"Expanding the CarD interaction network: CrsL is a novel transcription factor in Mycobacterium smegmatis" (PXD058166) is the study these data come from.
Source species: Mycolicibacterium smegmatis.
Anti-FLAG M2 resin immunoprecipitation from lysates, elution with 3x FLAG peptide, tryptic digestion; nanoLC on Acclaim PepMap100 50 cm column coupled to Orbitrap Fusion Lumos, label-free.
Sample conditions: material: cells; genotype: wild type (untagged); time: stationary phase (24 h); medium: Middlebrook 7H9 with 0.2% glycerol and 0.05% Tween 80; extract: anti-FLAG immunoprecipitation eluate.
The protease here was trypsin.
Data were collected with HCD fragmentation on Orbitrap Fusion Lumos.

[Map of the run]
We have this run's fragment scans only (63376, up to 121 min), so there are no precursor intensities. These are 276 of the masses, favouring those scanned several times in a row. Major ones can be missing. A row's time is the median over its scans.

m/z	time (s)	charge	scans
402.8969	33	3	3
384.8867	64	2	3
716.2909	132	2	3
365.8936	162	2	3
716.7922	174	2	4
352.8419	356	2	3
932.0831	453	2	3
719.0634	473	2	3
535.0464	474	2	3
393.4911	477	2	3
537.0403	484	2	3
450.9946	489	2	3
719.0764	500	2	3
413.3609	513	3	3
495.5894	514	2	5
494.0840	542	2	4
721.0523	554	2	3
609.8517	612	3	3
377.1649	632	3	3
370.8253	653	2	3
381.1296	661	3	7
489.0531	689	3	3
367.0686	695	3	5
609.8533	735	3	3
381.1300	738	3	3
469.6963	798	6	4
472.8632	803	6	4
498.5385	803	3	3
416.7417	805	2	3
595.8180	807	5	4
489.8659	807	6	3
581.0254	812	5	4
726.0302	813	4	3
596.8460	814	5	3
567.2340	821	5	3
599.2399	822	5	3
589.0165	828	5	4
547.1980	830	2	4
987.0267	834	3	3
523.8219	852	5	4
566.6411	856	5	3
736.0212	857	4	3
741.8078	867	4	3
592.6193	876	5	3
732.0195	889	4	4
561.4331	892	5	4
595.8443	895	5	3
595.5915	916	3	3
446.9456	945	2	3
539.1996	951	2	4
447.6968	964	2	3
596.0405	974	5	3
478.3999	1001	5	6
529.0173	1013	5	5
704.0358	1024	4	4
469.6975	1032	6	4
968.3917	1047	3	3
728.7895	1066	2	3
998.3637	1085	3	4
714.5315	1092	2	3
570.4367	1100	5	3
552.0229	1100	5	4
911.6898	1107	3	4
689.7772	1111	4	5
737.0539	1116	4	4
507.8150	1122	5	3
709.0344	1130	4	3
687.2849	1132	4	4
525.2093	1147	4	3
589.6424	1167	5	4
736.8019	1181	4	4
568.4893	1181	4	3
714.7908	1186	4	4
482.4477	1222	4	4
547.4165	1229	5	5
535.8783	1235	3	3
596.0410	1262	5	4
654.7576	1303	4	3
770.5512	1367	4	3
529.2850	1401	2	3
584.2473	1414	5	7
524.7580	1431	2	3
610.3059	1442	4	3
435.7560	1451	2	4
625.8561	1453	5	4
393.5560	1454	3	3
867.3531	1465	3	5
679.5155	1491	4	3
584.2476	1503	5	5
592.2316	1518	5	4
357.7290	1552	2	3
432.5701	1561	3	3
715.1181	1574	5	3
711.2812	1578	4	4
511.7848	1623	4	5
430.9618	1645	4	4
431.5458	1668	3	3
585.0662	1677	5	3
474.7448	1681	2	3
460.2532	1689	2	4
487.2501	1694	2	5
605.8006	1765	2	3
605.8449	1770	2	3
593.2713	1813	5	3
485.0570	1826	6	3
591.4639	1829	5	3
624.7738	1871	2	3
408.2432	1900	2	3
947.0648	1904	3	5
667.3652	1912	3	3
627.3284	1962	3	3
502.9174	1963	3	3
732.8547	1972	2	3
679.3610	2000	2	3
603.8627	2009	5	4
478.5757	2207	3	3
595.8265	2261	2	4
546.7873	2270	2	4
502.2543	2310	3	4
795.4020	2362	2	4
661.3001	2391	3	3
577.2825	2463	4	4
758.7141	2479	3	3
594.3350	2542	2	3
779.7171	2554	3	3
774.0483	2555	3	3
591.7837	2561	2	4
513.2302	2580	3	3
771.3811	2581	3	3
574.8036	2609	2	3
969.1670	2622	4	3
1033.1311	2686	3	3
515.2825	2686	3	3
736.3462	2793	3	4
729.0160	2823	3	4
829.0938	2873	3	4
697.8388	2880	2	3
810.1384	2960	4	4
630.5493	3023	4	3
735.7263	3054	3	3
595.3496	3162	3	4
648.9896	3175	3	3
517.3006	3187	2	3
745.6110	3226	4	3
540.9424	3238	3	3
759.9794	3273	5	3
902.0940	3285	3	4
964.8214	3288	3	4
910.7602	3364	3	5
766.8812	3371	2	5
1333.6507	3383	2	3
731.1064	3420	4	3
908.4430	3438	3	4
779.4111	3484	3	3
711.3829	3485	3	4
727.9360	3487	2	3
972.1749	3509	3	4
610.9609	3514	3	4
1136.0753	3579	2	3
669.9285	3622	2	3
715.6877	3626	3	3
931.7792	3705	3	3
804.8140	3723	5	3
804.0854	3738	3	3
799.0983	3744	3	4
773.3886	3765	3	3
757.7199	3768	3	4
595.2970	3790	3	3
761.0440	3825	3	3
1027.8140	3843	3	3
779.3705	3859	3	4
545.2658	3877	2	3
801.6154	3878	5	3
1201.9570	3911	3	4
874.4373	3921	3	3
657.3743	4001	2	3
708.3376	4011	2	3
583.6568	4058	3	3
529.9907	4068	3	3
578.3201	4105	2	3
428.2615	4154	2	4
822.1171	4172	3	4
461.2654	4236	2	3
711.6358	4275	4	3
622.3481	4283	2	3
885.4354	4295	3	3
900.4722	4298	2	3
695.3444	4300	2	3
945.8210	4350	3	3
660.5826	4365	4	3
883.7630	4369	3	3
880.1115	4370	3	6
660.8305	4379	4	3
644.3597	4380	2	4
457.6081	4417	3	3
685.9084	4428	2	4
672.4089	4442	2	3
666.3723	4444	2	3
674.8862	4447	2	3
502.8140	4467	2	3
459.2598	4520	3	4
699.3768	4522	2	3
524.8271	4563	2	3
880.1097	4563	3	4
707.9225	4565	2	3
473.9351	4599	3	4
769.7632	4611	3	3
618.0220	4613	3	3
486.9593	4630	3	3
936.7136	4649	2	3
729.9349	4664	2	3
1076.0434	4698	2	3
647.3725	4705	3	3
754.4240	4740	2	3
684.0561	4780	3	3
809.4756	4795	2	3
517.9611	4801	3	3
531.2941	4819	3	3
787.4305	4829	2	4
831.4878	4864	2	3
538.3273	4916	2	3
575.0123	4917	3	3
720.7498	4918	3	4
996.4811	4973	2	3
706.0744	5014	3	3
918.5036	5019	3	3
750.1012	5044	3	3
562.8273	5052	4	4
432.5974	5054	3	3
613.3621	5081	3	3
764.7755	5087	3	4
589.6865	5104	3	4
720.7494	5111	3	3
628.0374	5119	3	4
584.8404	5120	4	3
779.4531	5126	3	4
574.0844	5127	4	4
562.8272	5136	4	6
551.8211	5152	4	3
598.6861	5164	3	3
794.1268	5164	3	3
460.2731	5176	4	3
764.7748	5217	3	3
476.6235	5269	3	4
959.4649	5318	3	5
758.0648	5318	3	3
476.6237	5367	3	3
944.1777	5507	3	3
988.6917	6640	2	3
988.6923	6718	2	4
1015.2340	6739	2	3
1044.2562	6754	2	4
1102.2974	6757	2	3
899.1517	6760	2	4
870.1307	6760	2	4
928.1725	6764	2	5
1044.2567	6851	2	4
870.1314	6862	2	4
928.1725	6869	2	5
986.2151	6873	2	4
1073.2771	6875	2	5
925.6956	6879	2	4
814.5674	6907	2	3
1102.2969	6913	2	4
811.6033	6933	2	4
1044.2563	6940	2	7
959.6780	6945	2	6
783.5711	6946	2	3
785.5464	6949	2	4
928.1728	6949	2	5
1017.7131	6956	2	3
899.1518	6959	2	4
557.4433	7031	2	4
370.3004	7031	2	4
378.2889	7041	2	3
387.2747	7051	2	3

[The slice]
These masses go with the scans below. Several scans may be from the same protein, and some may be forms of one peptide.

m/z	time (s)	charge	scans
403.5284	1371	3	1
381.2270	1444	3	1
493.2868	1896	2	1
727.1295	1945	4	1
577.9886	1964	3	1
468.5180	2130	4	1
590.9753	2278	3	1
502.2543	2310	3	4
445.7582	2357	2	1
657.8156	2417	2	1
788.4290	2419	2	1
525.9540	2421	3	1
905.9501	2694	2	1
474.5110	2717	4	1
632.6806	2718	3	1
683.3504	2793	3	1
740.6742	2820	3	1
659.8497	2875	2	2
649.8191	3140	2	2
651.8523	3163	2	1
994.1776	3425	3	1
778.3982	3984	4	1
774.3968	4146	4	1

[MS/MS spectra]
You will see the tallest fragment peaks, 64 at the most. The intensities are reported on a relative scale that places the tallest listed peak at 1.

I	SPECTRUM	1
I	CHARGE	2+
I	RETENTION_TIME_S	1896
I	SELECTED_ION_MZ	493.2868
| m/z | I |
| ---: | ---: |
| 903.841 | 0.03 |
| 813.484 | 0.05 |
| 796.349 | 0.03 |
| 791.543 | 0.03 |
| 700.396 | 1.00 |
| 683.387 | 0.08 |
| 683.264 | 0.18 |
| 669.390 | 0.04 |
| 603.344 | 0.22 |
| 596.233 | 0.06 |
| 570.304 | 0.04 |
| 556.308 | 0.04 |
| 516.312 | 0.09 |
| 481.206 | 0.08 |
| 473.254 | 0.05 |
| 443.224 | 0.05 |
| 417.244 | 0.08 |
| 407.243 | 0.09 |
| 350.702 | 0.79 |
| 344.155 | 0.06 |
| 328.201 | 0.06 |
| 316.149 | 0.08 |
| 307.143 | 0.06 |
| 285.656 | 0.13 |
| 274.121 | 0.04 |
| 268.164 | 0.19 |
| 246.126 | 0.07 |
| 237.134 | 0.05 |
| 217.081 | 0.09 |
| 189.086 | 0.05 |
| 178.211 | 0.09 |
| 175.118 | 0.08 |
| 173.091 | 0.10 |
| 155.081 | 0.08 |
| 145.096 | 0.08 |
Candidate sequences:
  ATLPSVIER	secure
Protein: Short-chain dehydrogenase/reductase SDR (MSMEI_4090, I7FPA9)
Peaks accounted for: a2 (145.096), b2-H2O (155.081), b2 (173.091), y1 (175.118), b3-H2O (268.164), y6²⁺ (350.702), y7²⁺ (407.243), y3 (417.244), y4 (516.312), y5 (603.344), y6 (700.396), y7 (813.484)
Another precursor seems to contribute: C[Carbamidomethyl]LKAPILSDSSC[Carbamidomethyl]K (3+), giving b2 (274.121), y2 (307.143), b4 (473.254), y4 (481.206), b5 (570.304), y5 (596.233), y6 (683.264), b6 (683.387), y7 (796.349)

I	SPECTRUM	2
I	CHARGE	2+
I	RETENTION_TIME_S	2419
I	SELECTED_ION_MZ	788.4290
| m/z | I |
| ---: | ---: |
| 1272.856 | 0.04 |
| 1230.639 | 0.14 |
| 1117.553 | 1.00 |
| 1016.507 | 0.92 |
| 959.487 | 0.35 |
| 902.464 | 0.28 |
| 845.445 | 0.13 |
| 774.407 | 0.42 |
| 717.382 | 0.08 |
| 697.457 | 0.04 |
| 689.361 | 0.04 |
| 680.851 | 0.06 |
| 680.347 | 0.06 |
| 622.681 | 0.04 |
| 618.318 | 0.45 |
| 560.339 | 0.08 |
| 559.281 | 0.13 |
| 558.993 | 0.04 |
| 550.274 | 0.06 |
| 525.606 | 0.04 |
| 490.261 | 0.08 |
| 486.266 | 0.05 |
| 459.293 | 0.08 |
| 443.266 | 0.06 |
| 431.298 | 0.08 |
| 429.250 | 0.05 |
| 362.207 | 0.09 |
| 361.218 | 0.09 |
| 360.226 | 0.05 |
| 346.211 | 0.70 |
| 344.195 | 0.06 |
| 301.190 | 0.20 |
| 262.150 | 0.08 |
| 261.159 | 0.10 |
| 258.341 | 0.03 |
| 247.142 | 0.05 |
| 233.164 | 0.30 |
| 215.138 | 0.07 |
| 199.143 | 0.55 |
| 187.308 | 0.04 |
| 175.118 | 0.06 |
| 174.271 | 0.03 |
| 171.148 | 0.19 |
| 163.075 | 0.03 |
Candidate sequences:
  VVFITGGGAGVGAEVSR	secure
Protein: Short-chain dehydrogenase/reductase SDR (MSMEI_4090, I7FPA9)
Peaks accounted for: a2 (171.148), y1 (175.118), b2 (199.143), internal-IT (215.138), internal-FI-CO (233.164), internal-VF (247.142), internal-FI (261.159), y2 (262.150), y3-NH3 (344.195), b3 (346.211), internal-VFI (360.226), y3 (361.218), internal-FIT (362.207), a4 (431.298), b4 (459.293), y4 (490.261), y13-H2O²⁺ (550.274), y13²⁺ (559.281), b5 (560.339), y6 (618.318), y15-H2O²⁺ (680.347), y15-H2O²⁺+i (680.851), y15²⁺ (689.361), y7 (717.382), y8 (774.407), y9 (845.445), y10 (902.464), y11 (959.487), y12 (1016.507), y13 (1117.553), y14 (1230.639)

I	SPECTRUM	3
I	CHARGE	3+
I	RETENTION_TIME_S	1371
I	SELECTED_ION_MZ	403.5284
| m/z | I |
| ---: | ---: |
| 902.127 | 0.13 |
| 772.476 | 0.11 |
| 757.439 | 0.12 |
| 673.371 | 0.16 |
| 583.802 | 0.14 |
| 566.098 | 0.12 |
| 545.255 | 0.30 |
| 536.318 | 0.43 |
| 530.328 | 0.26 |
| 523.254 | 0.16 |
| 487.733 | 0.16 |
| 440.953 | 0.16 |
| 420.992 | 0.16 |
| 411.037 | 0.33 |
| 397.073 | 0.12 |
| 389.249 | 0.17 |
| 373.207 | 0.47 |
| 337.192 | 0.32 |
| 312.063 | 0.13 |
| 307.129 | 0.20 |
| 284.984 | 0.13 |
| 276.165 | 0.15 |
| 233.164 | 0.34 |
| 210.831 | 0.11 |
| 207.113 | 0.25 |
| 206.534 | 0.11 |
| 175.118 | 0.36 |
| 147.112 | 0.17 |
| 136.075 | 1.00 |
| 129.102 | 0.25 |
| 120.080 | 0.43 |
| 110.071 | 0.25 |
Candidate sequences:
  YAGDEHFLTR	secure
Protein: non-specific serine/threonine protein kinase (pknL, I7FGQ4)
Peaks accounted for: H immonium (110.071), F immonium (120.080), Y immonium (136.075), y1 (175.118), a2 (207.113), y2 (276.165), y5²⁺ (337.192), y3 (389.249), y8²⁺ (487.733), y9²⁺ (523.254), y4 (536.318), y5 (673.371)

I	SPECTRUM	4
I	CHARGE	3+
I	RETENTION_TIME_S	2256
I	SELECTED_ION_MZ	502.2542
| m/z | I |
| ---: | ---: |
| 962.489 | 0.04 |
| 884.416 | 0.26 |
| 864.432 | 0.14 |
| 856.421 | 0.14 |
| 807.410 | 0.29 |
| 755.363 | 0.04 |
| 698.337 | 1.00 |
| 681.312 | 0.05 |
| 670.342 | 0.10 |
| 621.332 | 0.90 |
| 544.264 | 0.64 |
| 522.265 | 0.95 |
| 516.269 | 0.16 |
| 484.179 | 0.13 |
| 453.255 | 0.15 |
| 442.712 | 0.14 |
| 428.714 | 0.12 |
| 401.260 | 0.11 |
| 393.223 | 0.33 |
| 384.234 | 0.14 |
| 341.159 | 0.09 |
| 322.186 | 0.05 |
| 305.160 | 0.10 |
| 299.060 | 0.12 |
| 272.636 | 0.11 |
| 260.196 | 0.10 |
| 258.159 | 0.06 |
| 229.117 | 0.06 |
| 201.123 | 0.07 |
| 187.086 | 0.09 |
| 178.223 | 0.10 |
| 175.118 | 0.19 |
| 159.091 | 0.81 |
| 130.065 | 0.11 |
Candidate sequences:
  RINC[Carbamidomethyl]PGWVEAFR	secure
Protein: Short-chain dehydrogenase/reductase SDR (MSMEI_4090, I7FPA9)
Peaks accounted for: W immonium (159.091), y1 (175.118), internal-VE-CO (201.123), internal-VE (229.117), b4²⁺ (272.636), y2-NH3 (305.160), y2 (322.186), b6-NH3²⁺ (341.159), b3 (384.234), y3 (393.223), b7²⁺ (442.712), a4 (516.269), y4 (522.265), b4 (544.264), y5 (621.332), a6 (670.342), b6-NH3 (681.312), b6 (698.337), y6 (807.410), a7 (856.421), y7 (864.432), b7 (884.416)

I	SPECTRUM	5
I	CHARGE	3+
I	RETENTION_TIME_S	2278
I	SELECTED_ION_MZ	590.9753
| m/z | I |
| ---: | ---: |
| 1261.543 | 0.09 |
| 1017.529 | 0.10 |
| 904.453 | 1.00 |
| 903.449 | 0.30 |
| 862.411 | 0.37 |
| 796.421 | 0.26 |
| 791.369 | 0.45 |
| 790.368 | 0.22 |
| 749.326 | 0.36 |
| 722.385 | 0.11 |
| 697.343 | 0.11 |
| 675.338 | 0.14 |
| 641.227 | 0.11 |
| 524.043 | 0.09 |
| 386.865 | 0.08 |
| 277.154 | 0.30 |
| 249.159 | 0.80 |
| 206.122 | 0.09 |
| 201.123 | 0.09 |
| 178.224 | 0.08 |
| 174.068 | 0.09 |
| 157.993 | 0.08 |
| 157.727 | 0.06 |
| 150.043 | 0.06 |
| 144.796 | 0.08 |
Candidate sequences:
  DIKPENVLISDDGEVK	probable
Protein: non-specific serine/threonine protein kinase (pknL, I7FGQ4)
Peaks accounted for: a2 (201.123), b6 (697.343), y7 (749.326), b7 (796.421), y8 (862.411)

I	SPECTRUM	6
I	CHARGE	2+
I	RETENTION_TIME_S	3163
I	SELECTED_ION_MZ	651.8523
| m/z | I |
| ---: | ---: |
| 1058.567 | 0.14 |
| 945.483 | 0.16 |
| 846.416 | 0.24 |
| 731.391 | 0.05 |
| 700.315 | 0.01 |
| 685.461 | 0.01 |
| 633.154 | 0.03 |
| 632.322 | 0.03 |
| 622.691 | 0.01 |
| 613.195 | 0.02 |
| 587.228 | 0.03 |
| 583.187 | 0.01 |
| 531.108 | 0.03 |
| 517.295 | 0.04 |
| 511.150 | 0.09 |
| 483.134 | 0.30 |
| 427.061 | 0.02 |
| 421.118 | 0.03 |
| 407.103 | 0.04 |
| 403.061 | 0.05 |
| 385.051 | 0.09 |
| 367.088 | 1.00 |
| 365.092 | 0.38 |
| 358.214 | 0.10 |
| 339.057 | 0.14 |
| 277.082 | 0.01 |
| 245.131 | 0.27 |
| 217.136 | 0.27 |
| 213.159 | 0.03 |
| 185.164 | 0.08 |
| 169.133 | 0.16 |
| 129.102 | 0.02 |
Candidate sequences:
  LMLVDVDADALK	secure
Protein: Short-chain dehydrogenase/reductase SDR (MSMEI_4090, I7FPA9)
Peaks accounted for: y1-H2O (129.102), a2 (217.136), b2 (245.131), b3 (358.214), y5 (517.295), y6 (632.322), y7 (731.391), y8 (846.416), y9 (945.483), y10 (1058.567)

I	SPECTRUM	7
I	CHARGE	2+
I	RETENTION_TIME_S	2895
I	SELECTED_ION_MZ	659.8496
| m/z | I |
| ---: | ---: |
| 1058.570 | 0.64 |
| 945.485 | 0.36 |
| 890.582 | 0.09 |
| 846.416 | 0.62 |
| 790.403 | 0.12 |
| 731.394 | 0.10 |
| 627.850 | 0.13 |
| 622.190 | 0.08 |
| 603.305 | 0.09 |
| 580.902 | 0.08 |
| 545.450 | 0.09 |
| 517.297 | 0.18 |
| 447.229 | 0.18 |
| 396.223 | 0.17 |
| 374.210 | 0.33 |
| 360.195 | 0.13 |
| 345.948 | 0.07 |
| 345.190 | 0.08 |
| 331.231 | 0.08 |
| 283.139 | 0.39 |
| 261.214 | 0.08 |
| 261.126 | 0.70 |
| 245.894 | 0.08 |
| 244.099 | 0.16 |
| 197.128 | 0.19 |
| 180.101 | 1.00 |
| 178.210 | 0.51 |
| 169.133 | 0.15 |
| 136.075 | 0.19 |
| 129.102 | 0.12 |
Against scan 6, this peptide measures about 15.99 Da heavier. Shared peaks include scan 6's y5, y7, y8, y9 and y10. Shifted by that mass: scan 6's b2 to 261.126, b3 to 374.210.
Candidate sequences:
  LM[Oxidation]LVDVDADALK	secure
Protein: Short-chain dehydrogenase/reductase SDR (MSMEI_4090, I7FPA9)
Peaks accounted for: y1-H2O (129.102), b2-CH4SO (197.128), b2 (261.126), y3 (331.231), internal-M[Oxidation]LV (360.195), b3 (374.210), y5 (517.297), y11²⁺ (603.305), prec-CH4SO²⁺ (627.850), y7 (731.394), y8 (846.416), y9 (945.485), y10 (1058.570)

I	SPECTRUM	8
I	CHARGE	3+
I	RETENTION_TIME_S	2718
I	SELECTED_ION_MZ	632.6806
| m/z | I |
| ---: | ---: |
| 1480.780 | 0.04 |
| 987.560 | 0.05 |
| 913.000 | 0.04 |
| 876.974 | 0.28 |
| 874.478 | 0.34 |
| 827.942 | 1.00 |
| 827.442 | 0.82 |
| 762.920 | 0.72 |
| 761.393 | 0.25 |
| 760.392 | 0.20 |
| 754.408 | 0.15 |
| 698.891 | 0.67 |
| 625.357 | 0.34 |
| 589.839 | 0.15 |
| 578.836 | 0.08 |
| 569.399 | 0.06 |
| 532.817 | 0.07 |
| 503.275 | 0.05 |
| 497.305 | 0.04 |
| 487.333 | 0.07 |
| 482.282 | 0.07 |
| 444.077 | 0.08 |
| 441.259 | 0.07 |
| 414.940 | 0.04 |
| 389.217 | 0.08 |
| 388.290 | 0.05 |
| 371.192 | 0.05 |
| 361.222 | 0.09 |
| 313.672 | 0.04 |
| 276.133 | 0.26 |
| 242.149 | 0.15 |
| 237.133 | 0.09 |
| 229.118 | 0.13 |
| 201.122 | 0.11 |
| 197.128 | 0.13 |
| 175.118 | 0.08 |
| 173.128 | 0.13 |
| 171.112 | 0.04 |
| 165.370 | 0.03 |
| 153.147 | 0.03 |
Candidate sequences:
  AAVEQFANALRLEVAHR at M+1	secure
Protein: Short-chain dehydrogenase/reductase SDR (MSMEI_4090, I7FPA9)
Peaks accounted for: internal-AV (171.112), y1 (175.118), internal-VE-CO (201.122), internal-VE (229.118), b3 (242.149), internal-QF (276.133), b4 (371.192), y4 (482.282), y9²⁺ (532.817), y10²⁺ (589.839), y11²⁺ (625.357), y12²⁺ (698.891), y13-NH3²⁺ (754.408), y13²⁺ (762.920), y14²⁺ (827.442), y14²⁺+i (827.942), y15²⁺ (876.974)

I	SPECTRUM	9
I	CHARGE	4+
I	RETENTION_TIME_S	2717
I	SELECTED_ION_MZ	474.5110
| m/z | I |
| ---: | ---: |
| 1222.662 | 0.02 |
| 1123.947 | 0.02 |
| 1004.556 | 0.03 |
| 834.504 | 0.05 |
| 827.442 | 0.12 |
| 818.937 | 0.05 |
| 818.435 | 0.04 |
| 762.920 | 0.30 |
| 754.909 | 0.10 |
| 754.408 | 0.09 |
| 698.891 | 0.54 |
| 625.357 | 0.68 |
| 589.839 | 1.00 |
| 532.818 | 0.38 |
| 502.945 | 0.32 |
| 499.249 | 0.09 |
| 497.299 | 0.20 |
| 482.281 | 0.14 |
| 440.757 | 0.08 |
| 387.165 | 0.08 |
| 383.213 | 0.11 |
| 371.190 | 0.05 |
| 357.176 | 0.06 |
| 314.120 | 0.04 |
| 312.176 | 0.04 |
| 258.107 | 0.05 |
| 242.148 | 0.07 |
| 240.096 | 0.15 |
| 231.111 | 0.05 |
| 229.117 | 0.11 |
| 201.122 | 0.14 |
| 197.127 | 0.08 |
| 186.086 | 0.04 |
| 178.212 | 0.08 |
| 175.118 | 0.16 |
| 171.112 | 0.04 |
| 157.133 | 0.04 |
Candidate sequences:
  AAVEQFANALRLEVAHR	secure
Protein: Short-chain dehydrogenase/reductase SDR (MSMEI_4090, I7FPA9)
Peaks accounted for: internal-AV (171.112), y1 (175.118), internal-AN (186.086), internal-VE-CO (201.122), internal-VE (229.117), internal-EQ-H2O (240.096), b3 (242.148), internal-EQ (258.107), y2 (312.176), internal-VEQ (357.176), b4 (371.190), y3 (383.213), y7²⁺ (440.757), y4 (482.281), y8²⁺ (497.299), b5 (499.249), y9²⁺ (532.818), y10²⁺ (589.839), y11²⁺ (625.357), y12²⁺ (698.891), y13-NH3²⁺ (754.408), y13-NH3²⁺+i (754.909), y13²⁺ (762.920), y14-H2O²⁺ (818.435), y14-H2O²⁺+i (818.937), y14²⁺ (827.442)

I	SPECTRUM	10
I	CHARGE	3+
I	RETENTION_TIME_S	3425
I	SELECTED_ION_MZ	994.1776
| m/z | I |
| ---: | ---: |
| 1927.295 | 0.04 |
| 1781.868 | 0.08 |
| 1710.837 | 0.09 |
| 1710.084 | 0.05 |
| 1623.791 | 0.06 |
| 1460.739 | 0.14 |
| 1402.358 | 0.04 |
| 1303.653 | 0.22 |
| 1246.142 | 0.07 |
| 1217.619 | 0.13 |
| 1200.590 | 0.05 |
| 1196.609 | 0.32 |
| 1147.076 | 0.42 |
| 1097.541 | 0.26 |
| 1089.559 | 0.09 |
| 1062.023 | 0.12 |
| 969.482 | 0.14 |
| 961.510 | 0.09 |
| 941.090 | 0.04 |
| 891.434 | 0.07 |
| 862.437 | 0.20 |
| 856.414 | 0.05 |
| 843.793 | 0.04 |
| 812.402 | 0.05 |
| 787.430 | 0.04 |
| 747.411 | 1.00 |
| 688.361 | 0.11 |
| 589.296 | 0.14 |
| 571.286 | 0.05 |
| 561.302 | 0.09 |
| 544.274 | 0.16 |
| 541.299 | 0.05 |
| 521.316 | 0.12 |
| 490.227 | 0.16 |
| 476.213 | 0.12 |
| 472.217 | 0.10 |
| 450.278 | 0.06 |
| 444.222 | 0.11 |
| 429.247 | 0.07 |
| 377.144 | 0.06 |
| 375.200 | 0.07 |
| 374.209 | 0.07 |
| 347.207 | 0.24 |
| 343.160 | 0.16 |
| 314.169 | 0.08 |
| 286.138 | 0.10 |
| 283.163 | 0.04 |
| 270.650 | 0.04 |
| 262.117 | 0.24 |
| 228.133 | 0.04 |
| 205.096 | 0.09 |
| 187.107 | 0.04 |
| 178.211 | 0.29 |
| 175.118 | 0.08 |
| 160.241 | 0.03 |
Candidate sequences:
  FGGIDVVVANAGVASYGSVQQVDPEAFKR	secure
Protein: Short-chain dehydrogenase/reductase SDR (MSMEI_4090, I7FPA9)
Peaks accounted for: y1 (175.118), internal-SV (187.107), b2 (205.096), internal-VQ (228.133), b3 (262.117), internal-GID (286.138), internal-DVV (314.169), internal-QVD (343.160), a4 (347.207), y6²⁺ (374.209), b4 (375.200), y3 (450.278), b5-H2O (472.217), b5 (490.227), y4 (521.316), a6 (561.302), b6-H2O (571.286), b6 (589.296), b7 (688.361), y6 (747.411), b8 (787.430), y14²⁺ (812.402), y7 (862.437), y16²⁺ (891.434), y8 (961.510), y18²⁺ (969.482), y20²⁺ (1062.023), y9 (1089.559), y21²⁺ (1097.541), y22²⁺ (1147.076), y23²⁺ (1196.609), y10-NH3 (1200.590), y10 (1217.619), y24²⁺ (1246.142), y25²⁺ (1303.653), y13 (1460.739), y14 (1623.791), y15 (1710.837), y16 (1781.868)

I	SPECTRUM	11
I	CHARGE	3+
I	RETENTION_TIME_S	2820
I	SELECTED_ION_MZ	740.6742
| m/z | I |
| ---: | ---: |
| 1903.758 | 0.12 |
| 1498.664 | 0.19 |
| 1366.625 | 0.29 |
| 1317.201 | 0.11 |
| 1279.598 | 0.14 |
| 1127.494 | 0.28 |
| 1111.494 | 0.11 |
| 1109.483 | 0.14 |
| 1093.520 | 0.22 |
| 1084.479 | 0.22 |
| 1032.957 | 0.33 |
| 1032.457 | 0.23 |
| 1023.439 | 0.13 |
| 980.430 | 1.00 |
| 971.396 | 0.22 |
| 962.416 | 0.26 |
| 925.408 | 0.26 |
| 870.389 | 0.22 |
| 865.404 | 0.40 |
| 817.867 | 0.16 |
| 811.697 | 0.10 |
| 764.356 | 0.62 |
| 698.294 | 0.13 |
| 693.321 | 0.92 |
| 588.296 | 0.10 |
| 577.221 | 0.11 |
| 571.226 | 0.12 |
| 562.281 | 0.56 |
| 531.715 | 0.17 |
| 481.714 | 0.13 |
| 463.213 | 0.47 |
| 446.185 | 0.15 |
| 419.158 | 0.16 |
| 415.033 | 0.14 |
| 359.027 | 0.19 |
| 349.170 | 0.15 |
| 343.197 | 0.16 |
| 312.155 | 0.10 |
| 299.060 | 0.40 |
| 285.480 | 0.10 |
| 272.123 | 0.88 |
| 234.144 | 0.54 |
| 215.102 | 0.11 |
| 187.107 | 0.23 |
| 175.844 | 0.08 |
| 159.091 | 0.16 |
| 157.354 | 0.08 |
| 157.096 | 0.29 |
Candidate sequences:
  GVDVGSAHMSWIDTAMVNDSK	secure
Protein: Short-chain dehydrogenase/reductase SDR (MSMEI_4090, I7FPA9)
Peaks accounted for: b2 (157.096), W immonium (159.091), internal-VD-CO (187.107), internal-VD (215.102), y2 (234.144), b3 (272.123), y3 (349.170), internal-DTAM (419.158), y4-NH3 (446.185), y4 (463.213), y9-H2O²⁺ (481.714), y5 (562.281), y6 (693.321), y7 (764.356), y14²⁺ (817.867), y8 (865.404), b17-H2O²⁺ (870.389), y17²⁺ (925.408), y9-H2O (962.416), y9 (980.430), y19²⁺ (1032.457), y19²⁺+i (1032.957), y10 (1093.520), b11-H2O (1109.483), b11 (1127.494), y11 (1279.598), y12 (1366.625)

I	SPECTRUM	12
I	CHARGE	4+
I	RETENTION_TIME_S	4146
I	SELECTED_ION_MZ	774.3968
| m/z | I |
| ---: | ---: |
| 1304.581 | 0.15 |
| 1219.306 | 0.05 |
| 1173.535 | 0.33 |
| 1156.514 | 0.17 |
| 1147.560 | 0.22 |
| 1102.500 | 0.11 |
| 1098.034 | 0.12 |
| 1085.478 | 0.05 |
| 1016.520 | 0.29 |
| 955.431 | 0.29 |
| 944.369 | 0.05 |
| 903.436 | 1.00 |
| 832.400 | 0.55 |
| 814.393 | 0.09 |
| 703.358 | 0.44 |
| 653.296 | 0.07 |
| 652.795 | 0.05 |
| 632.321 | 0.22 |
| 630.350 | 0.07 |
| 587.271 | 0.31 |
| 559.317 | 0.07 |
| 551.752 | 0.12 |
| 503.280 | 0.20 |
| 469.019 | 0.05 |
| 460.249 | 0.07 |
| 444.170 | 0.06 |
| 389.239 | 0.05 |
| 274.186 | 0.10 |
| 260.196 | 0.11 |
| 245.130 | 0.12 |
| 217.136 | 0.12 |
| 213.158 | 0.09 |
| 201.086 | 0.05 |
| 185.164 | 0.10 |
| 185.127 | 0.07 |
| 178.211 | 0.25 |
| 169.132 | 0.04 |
Candidate sequences:
  LMLVDVDADALKAHADTLGEDVATAVADVR	uncertain
Protein: Short-chain dehydrogenase/reductase SDR (MSMEI_4090, I7FPA9), if the peptide is right
Peaks accounted for: a2 (217.136), b2 (245.130), y2 (274.186), y4 (460.249), y5 (559.317), y6 (630.350)

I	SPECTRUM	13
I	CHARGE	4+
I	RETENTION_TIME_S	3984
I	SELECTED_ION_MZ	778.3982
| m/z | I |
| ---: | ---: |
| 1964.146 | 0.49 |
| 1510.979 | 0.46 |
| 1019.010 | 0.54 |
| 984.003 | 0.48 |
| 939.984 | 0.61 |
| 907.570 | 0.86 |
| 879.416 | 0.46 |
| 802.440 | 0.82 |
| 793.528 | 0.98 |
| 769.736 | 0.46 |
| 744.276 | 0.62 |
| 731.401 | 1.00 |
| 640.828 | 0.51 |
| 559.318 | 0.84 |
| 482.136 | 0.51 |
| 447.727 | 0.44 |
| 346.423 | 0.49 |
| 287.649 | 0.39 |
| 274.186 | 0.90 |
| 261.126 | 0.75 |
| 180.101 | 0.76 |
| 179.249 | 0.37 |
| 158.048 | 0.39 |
Candidate sequences:
  LM[Oxidation]LVDVDADALKAHADTLGEDVATAVADVR	uncertain
Protein: Short-chain dehydrogenase/reductase SDR (MSMEI_4090, I7FPA9), if the peptide is right
Peaks accounted for: b2 (261.126), y2 (274.186), y5 (559.318), y7 (731.401), y8 (802.440)

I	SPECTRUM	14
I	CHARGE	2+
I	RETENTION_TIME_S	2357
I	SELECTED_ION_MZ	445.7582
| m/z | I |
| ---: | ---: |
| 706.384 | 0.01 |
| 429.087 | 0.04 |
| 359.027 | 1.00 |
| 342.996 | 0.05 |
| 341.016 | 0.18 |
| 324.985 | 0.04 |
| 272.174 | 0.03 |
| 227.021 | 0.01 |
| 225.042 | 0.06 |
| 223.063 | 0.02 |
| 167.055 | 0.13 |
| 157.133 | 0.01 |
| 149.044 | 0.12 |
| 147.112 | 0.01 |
Candidate sequences:
  IADFGLVR	uncertain
Protein: non-specific serine/threonine protein kinase (pknL, I7FGQ4), if the peptide is right
Peaks accounted for: a2 (157.133), y6 (706.384)

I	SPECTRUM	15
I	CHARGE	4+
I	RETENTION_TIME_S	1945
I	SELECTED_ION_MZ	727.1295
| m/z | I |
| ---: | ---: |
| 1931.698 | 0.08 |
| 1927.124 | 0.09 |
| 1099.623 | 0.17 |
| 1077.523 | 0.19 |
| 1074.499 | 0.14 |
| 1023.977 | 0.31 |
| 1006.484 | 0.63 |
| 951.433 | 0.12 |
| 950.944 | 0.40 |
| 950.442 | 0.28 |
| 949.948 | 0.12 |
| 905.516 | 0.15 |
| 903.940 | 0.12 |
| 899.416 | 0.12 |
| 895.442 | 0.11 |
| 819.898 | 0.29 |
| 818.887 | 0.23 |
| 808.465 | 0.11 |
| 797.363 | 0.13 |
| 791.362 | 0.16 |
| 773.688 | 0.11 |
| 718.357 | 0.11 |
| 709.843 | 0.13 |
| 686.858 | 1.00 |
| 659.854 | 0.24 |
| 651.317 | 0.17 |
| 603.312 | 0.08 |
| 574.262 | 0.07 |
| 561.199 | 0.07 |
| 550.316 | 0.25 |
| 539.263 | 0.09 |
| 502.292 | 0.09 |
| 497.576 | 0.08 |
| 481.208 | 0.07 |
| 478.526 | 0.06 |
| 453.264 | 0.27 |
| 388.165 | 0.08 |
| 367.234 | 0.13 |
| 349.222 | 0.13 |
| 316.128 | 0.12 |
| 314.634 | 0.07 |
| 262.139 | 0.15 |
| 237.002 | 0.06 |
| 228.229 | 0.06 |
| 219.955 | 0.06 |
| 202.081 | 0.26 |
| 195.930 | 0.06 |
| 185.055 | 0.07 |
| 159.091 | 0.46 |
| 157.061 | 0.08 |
Candidate sequences:
  FHNRPQPDLETTAEVAPPPPAPATVPR	uncertain
Protein: non-specific serine/threonine protein kinase (pknL, I7FGQ4), if the peptide is right
Peaks accounted for: y9²⁺ (453.264), y11²⁺ (550.316), b12-H2O²⁺ (709.843), y8 (808.465), b14²⁺ (818.887), b16²⁺ (903.940), y9 (905.516), y11 (1099.623)

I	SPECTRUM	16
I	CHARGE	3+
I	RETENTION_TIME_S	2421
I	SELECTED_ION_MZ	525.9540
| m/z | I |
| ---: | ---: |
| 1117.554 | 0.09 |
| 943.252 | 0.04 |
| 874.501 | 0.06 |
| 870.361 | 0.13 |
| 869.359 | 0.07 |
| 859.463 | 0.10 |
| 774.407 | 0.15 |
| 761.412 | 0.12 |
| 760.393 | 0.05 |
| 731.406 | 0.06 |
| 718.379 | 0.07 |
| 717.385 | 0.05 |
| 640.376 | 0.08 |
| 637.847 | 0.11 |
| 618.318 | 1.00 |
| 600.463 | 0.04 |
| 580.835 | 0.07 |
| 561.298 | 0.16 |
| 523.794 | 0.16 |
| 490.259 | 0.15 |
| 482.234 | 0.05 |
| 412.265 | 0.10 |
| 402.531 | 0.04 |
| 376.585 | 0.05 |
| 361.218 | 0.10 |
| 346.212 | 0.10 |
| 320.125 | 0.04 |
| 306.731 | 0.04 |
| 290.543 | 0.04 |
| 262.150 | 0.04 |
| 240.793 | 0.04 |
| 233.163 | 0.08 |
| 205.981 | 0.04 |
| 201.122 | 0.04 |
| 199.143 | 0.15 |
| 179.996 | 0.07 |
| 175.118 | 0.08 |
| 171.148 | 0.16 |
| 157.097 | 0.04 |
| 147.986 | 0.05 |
Same neutral mass as scan 2, in a different charge state and at about the same time. Shared peaks include that scan's y1, y2, y3, y4, y6, y7, y8 and y13.
Candidate sequences:
  VVFITGGGAGVGAEVSR	secure
Protein: Short-chain dehydrogenase/reductase SDR (MSMEI_4090, I7FPA9)
Peaks accounted for: internal-GV (157.097), a2 (171.148), y1 (175.118), b2 (199.143), y2 (262.150), b3 (346.212), y3 (361.218), y4 (490.259), y5 (561.298), y6 (618.318), y7 (717.385), b8 (731.406), y8 (774.407), b10 (859.463), y13 (1117.554)
Another precursor seems to contribute: GRVVLDGQDLTALSEKELR (4+), giving b4 (412.265), b6 (640.376), y6 (761.412), y7 (874.501)

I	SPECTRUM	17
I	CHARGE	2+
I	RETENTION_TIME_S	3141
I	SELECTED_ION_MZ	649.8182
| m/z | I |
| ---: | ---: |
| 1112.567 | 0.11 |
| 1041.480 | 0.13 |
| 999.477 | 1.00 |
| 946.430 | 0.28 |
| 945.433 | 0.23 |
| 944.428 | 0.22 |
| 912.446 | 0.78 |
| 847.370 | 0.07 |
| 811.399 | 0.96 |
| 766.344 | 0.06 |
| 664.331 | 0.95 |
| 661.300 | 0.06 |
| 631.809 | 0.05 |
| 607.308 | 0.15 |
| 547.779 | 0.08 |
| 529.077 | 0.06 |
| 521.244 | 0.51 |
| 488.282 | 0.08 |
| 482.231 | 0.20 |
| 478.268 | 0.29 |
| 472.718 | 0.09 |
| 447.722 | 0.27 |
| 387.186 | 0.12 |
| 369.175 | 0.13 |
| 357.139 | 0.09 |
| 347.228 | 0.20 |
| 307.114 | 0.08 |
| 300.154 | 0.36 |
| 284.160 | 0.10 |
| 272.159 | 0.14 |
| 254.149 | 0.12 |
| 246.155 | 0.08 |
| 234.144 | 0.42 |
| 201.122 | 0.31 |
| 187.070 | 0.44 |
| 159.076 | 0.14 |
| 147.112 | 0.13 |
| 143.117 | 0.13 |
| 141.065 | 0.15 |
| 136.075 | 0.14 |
Candidate sequences:
  ADLSTFGEMLSK	secure
Protein: Short-chain dehydrogenase/reductase SDR (MSMEI_4090, I7FPA9)
Peaks accounted for: y1 (147.112), a2 (159.076), b2 (187.070), internal-LS (201.122), y2 (234.144), a3 (272.159), b3 (300.154), y3 (347.228), b4-H2O (369.175), b4 (387.186), y8-H2O²⁺ (447.722), y4 (478.268), y10-H2O²⁺ (547.779), y5 (607.308), y6 (664.331), y7 (811.399), y8 (912.446), y9 (999.477), y10 (1112.567)
Another precursor seems to contribute: GLTLAAVDYPPDDELEAR (3+), giving y2 (246.155), y4 (488.282), y7 (847.370), y8 (944.428), y9 (1041.480)

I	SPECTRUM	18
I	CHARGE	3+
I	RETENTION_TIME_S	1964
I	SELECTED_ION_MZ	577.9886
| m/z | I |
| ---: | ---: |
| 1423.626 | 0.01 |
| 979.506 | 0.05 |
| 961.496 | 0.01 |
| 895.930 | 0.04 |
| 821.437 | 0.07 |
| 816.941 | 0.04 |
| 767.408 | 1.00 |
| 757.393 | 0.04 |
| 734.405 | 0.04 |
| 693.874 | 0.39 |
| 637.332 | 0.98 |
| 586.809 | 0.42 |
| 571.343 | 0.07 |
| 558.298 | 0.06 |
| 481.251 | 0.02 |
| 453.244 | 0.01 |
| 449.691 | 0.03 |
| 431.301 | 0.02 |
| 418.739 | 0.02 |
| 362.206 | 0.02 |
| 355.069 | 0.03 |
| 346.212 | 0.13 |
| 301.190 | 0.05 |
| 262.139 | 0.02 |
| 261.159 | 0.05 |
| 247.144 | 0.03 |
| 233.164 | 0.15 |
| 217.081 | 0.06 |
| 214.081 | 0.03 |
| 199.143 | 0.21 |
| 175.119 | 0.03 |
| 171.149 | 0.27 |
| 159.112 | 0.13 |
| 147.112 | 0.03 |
Against scan 2, this peptide measures about 156.10 Da heavier. The peaks in common include scan 2's b2, b3 and y1. Moved by the same mass, divided by the ion's charge: that scan's y13²⁺ to 637.332 (y14²⁺ here), y15²⁺ to 767.408 (y16²⁺ here).
Candidate sequences:
  VVFITGGGAGVGAEVSRR	probable
Protein: Short-chain dehydrogenase/reductase SDR (MSMEI_4090, I7FPA9)
Peaks accounted for: a2 (171.149), y1 (175.119), b2 (199.143), internal-FI-CO (233.164), internal-VF (247.144), internal-FI (261.159), b3 (346.212), internal-FIT (362.206), y12²⁺ (558.298), y13²⁺ (586.809), y14²⁺ (637.332), y15²⁺ (693.874), y7-NH3 (757.393), y16²⁺ (767.408), y17²⁺ (816.941)
Another precursor seems to contribute: SSGTSYPDVLK (2+), giving y1 (147.112), y5 (571.343), y6 (734.405), y7 (821.437), y9 (979.506)

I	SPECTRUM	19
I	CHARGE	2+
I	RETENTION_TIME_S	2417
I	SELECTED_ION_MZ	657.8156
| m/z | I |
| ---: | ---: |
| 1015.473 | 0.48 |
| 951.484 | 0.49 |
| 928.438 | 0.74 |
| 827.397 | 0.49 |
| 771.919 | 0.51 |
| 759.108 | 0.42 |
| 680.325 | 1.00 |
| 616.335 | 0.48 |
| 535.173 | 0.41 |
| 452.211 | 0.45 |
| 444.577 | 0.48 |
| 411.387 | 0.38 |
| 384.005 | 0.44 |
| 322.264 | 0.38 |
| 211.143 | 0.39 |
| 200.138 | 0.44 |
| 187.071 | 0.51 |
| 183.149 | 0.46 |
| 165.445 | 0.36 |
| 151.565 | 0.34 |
Compared with scan 17, this peptide measures about 15.99 Da heavier. The peaks in common include that scan's b2. Moved by the same mass: that scan's y6 to 680.325, y7 to 827.397, y8 to 928.438, y9 to 1015.473.
Candidate sequences:
  ADLSTFGEM[Oxidation]LSK	probable
Protein: Short-chain dehydrogenase/reductase SDR (MSMEI_4090, I7FPA9)
Peaks accounted for: b2 (187.071), y6 (680.325), y7 (827.397), y8 (928.438), y9 (1015.473)

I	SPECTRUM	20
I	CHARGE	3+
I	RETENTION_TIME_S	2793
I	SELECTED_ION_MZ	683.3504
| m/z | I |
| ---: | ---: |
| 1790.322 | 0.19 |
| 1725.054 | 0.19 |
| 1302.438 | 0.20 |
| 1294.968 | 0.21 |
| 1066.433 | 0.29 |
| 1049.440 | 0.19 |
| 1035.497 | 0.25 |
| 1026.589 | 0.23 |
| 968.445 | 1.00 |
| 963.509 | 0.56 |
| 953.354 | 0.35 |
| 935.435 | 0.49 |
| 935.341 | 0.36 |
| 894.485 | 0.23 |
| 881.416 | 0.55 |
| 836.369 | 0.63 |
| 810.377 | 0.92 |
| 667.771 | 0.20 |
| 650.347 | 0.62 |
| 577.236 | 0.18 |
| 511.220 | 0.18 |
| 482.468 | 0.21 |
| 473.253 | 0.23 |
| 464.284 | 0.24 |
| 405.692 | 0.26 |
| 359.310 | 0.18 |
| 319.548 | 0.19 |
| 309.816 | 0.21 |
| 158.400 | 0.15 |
Candidate sequences:
  LPPPLSSTTSVSAC[Carbamidomethyl]GEAFVK	probable
Protein: Short-chain dehydrogenase/reductase SDR (MSMEI_4090, I7FPA9)
Peaks accounted for: y7²⁺ (405.692), y4 (464.284), y6 (650.347), y7 (810.377), y8 (881.416), b9 (894.485), b10-H2O (963.509), y9 (968.445)

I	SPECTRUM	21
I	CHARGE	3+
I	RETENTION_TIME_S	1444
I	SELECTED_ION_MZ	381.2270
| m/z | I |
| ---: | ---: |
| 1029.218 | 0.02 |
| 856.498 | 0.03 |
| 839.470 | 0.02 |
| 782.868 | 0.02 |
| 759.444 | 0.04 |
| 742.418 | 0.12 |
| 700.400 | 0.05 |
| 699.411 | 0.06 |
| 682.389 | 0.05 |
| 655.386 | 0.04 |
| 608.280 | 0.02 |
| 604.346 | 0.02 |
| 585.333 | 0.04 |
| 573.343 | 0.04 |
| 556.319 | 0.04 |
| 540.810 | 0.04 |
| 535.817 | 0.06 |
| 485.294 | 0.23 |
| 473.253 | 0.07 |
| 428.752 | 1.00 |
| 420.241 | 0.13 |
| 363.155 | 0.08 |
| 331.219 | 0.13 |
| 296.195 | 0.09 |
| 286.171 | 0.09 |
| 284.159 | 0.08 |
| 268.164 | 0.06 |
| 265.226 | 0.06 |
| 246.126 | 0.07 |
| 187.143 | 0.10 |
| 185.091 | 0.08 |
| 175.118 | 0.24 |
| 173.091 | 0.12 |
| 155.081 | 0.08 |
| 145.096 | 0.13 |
Against scan 1, this peptide measures about 156.10 Da heavier. Recurring here: scan 1's b2 and y1. Shifted by that mass, divided by the ion's charge: that scan's y3 to 573.343 (y4 here), y5 to 759.444 (y6 here), y6 to 856.498 (y7 here), y6²⁺ to 428.752 (y7²⁺ here), y7²⁺ to 485.294 (y8²⁺ here).
Candidate sequences:
  ATLPSVIERR	secure
Protein: Short-chain dehydrogenase/reductase SDR (MSMEI_4090, I7FPA9)
Peaks accounted for: a2 (145.096), b2-H2O (155.081), b2 (173.091), y1 (175.118), internal-PS (185.091), b3-H2O (268.164), internal-PSV (284.159), y7³⁺ (286.171), y2 (331.219), y7-NH3²⁺ (420.241), y7²⁺ (428.752), y8²⁺ (485.294), y9²⁺ (535.817), y4-NH3 (556.319), y4 (573.343), y5-NH3 (655.386), internal-PSVIER (682.389), y6-NH3 (742.418), y6 (759.444), y7-NH3 (839.470), y7 (856.498)

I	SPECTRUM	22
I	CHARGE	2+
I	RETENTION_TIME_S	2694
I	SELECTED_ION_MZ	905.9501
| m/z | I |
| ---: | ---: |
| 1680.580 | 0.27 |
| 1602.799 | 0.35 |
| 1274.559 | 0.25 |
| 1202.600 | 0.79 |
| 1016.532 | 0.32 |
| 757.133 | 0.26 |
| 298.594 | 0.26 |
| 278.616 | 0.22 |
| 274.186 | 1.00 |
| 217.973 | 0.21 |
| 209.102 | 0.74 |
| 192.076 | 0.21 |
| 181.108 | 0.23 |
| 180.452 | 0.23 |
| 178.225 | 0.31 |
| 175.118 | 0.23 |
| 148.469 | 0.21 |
Candidate sequences:
  AHADTLGEDVATAVADVR	probable
Protein: Short-chain dehydrogenase/reductase SDR (MSMEI_4090, I7FPA9)
Peaks accounted for: y1 (175.118), a2 (181.108), b2 (209.102), y2 (274.186), y10 (1016.532), y12 (1202.600), y16 (1602.799)

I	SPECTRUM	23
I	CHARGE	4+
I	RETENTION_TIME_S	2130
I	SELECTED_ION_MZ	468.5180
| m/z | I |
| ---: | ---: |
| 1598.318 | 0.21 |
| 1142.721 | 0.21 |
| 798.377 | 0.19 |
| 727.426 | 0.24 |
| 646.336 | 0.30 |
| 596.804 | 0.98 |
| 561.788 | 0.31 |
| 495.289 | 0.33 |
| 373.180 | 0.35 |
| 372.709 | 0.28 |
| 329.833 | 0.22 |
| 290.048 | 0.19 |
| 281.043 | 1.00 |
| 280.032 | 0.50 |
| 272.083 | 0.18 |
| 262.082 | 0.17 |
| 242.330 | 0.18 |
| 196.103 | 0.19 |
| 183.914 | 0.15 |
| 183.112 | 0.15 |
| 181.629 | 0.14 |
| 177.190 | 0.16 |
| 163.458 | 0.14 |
Candidate sequences:
  LKAPGLVAVYDQGLDRR	uncertain
Protein: non-specific serine/threonine protein kinase (pknL, I7FGQ4), if the peptide is right
Peaks accounted for: y6²⁺ (372.709), y10²⁺ (596.804), y11²⁺ (646.336)

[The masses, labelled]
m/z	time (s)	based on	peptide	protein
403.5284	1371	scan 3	YAGDEHFLTR	pknL
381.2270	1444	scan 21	ATLPSVIERR	Short-chain dehydrogenase/reductase SDR (I7FPA9)
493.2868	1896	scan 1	ATLPSVIER	Short-chain dehydrogenase/reductase SDR (I7FPA9)
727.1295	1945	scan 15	FHNRPQPDLETTAEVAPPPPAPATVPR (uncertain)	pknL, if the peptide is right
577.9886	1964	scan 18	VVFITGGGAGVGAEVSRR	Short-chain dehydrogenase/reductase SDR (I7FPA9)
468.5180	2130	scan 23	LKAPGLVAVYDQGLDRR (uncertain)	pknL, if the peptide is right
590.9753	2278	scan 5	DIKPENVLISDDGEVK	pknL
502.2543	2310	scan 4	RINC[Carbamidomethyl]PGWVEAFR	Short-chain dehydrogenase/reductase SDR (I7FPA9)
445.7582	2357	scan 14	IADFGLVR (uncertain)	pknL, if the peptide is right
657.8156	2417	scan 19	ADLSTFGEM[Oxidation]LSK	Short-chain dehydrogenase/reductase SDR (I7FPA9)
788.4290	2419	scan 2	VVFITGGGAGVGAEVSR	Short-chain dehydrogenase/reductase SDR (I7FPA9)
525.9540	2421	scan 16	VVFITGGGAGVGAEVSR	Short-chain dehydrogenase/reductase SDR (I7FPA9)
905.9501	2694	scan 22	AHADTLGEDVATAVADVR	Short-chain dehydrogenase/reductase SDR (I7FPA9)
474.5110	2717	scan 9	AAVEQFANALRLEVAHR	Short-chain dehydrogenase/reductase SDR (I7FPA9)
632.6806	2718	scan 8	AAVEQFANALRLEVAHR at M+1	Short-chain dehydrogenase/reductase SDR (I7FPA9)
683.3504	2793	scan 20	LPPPLSSTTSVSAC[Carbamidomethyl]GEAFVK	Short-chain dehydrogenase/reductase SDR (I7FPA9)
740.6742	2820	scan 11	GVDVGSAHMSWIDTAMVNDSK	Short-chain dehydrogenase/reductase SDR (I7FPA9)
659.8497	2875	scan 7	LM[Oxidation]LVDVDADALK	Short-chain dehydrogenase/reductase SDR (I7FPA9)
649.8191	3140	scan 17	ADLSTFGEMLSK	Short-chain dehydrogenase/reductase SDR (I7FPA9)
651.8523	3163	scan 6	LMLVDVDADALK	Short-chain dehydrogenase/reductase SDR (I7FPA9)
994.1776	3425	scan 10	FGGIDVVVANAGVASYGSVQQVDPEAFKR	Short-chain dehydrogenase/reductase SDR (I7FPA9)
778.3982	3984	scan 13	LM[Oxidation]LVDVDADALKAHADTLGEDVATAVADVR (uncertain)	Short-chain dehydrogenase/reductase SDR (I7FPA9), if the peptide is right
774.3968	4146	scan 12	LMLVDVDADALKAHADTLGEDVATAVADVR (uncertain)	Short-chain dehydrogenase/reductase SDR (I7FPA9), if the peptide is right

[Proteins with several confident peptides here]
- Scans 1, 2, 4, 6, 7, 8, 9, 10, 11, 16, 17, 18, 19, 20, 21 and 22: 12 peptides of Short-chain dehydrogenase/reductase SDR (MSMEI_4090, I7FPA9). These scans cover residues 12-29, 37-66, 82-110, 125-134, 160-229 and 237-248 of its 295 residues. Scans 12 and 13 may belong here too.
- Scans 3 and 5: 2 peptides of non-specific serine/threonine protein kinase (pknL, I7FGQ4). These scans cover residues 55-64 and 147-162 of its 425 residues. Scans 14, 15 and 23 may belong here too.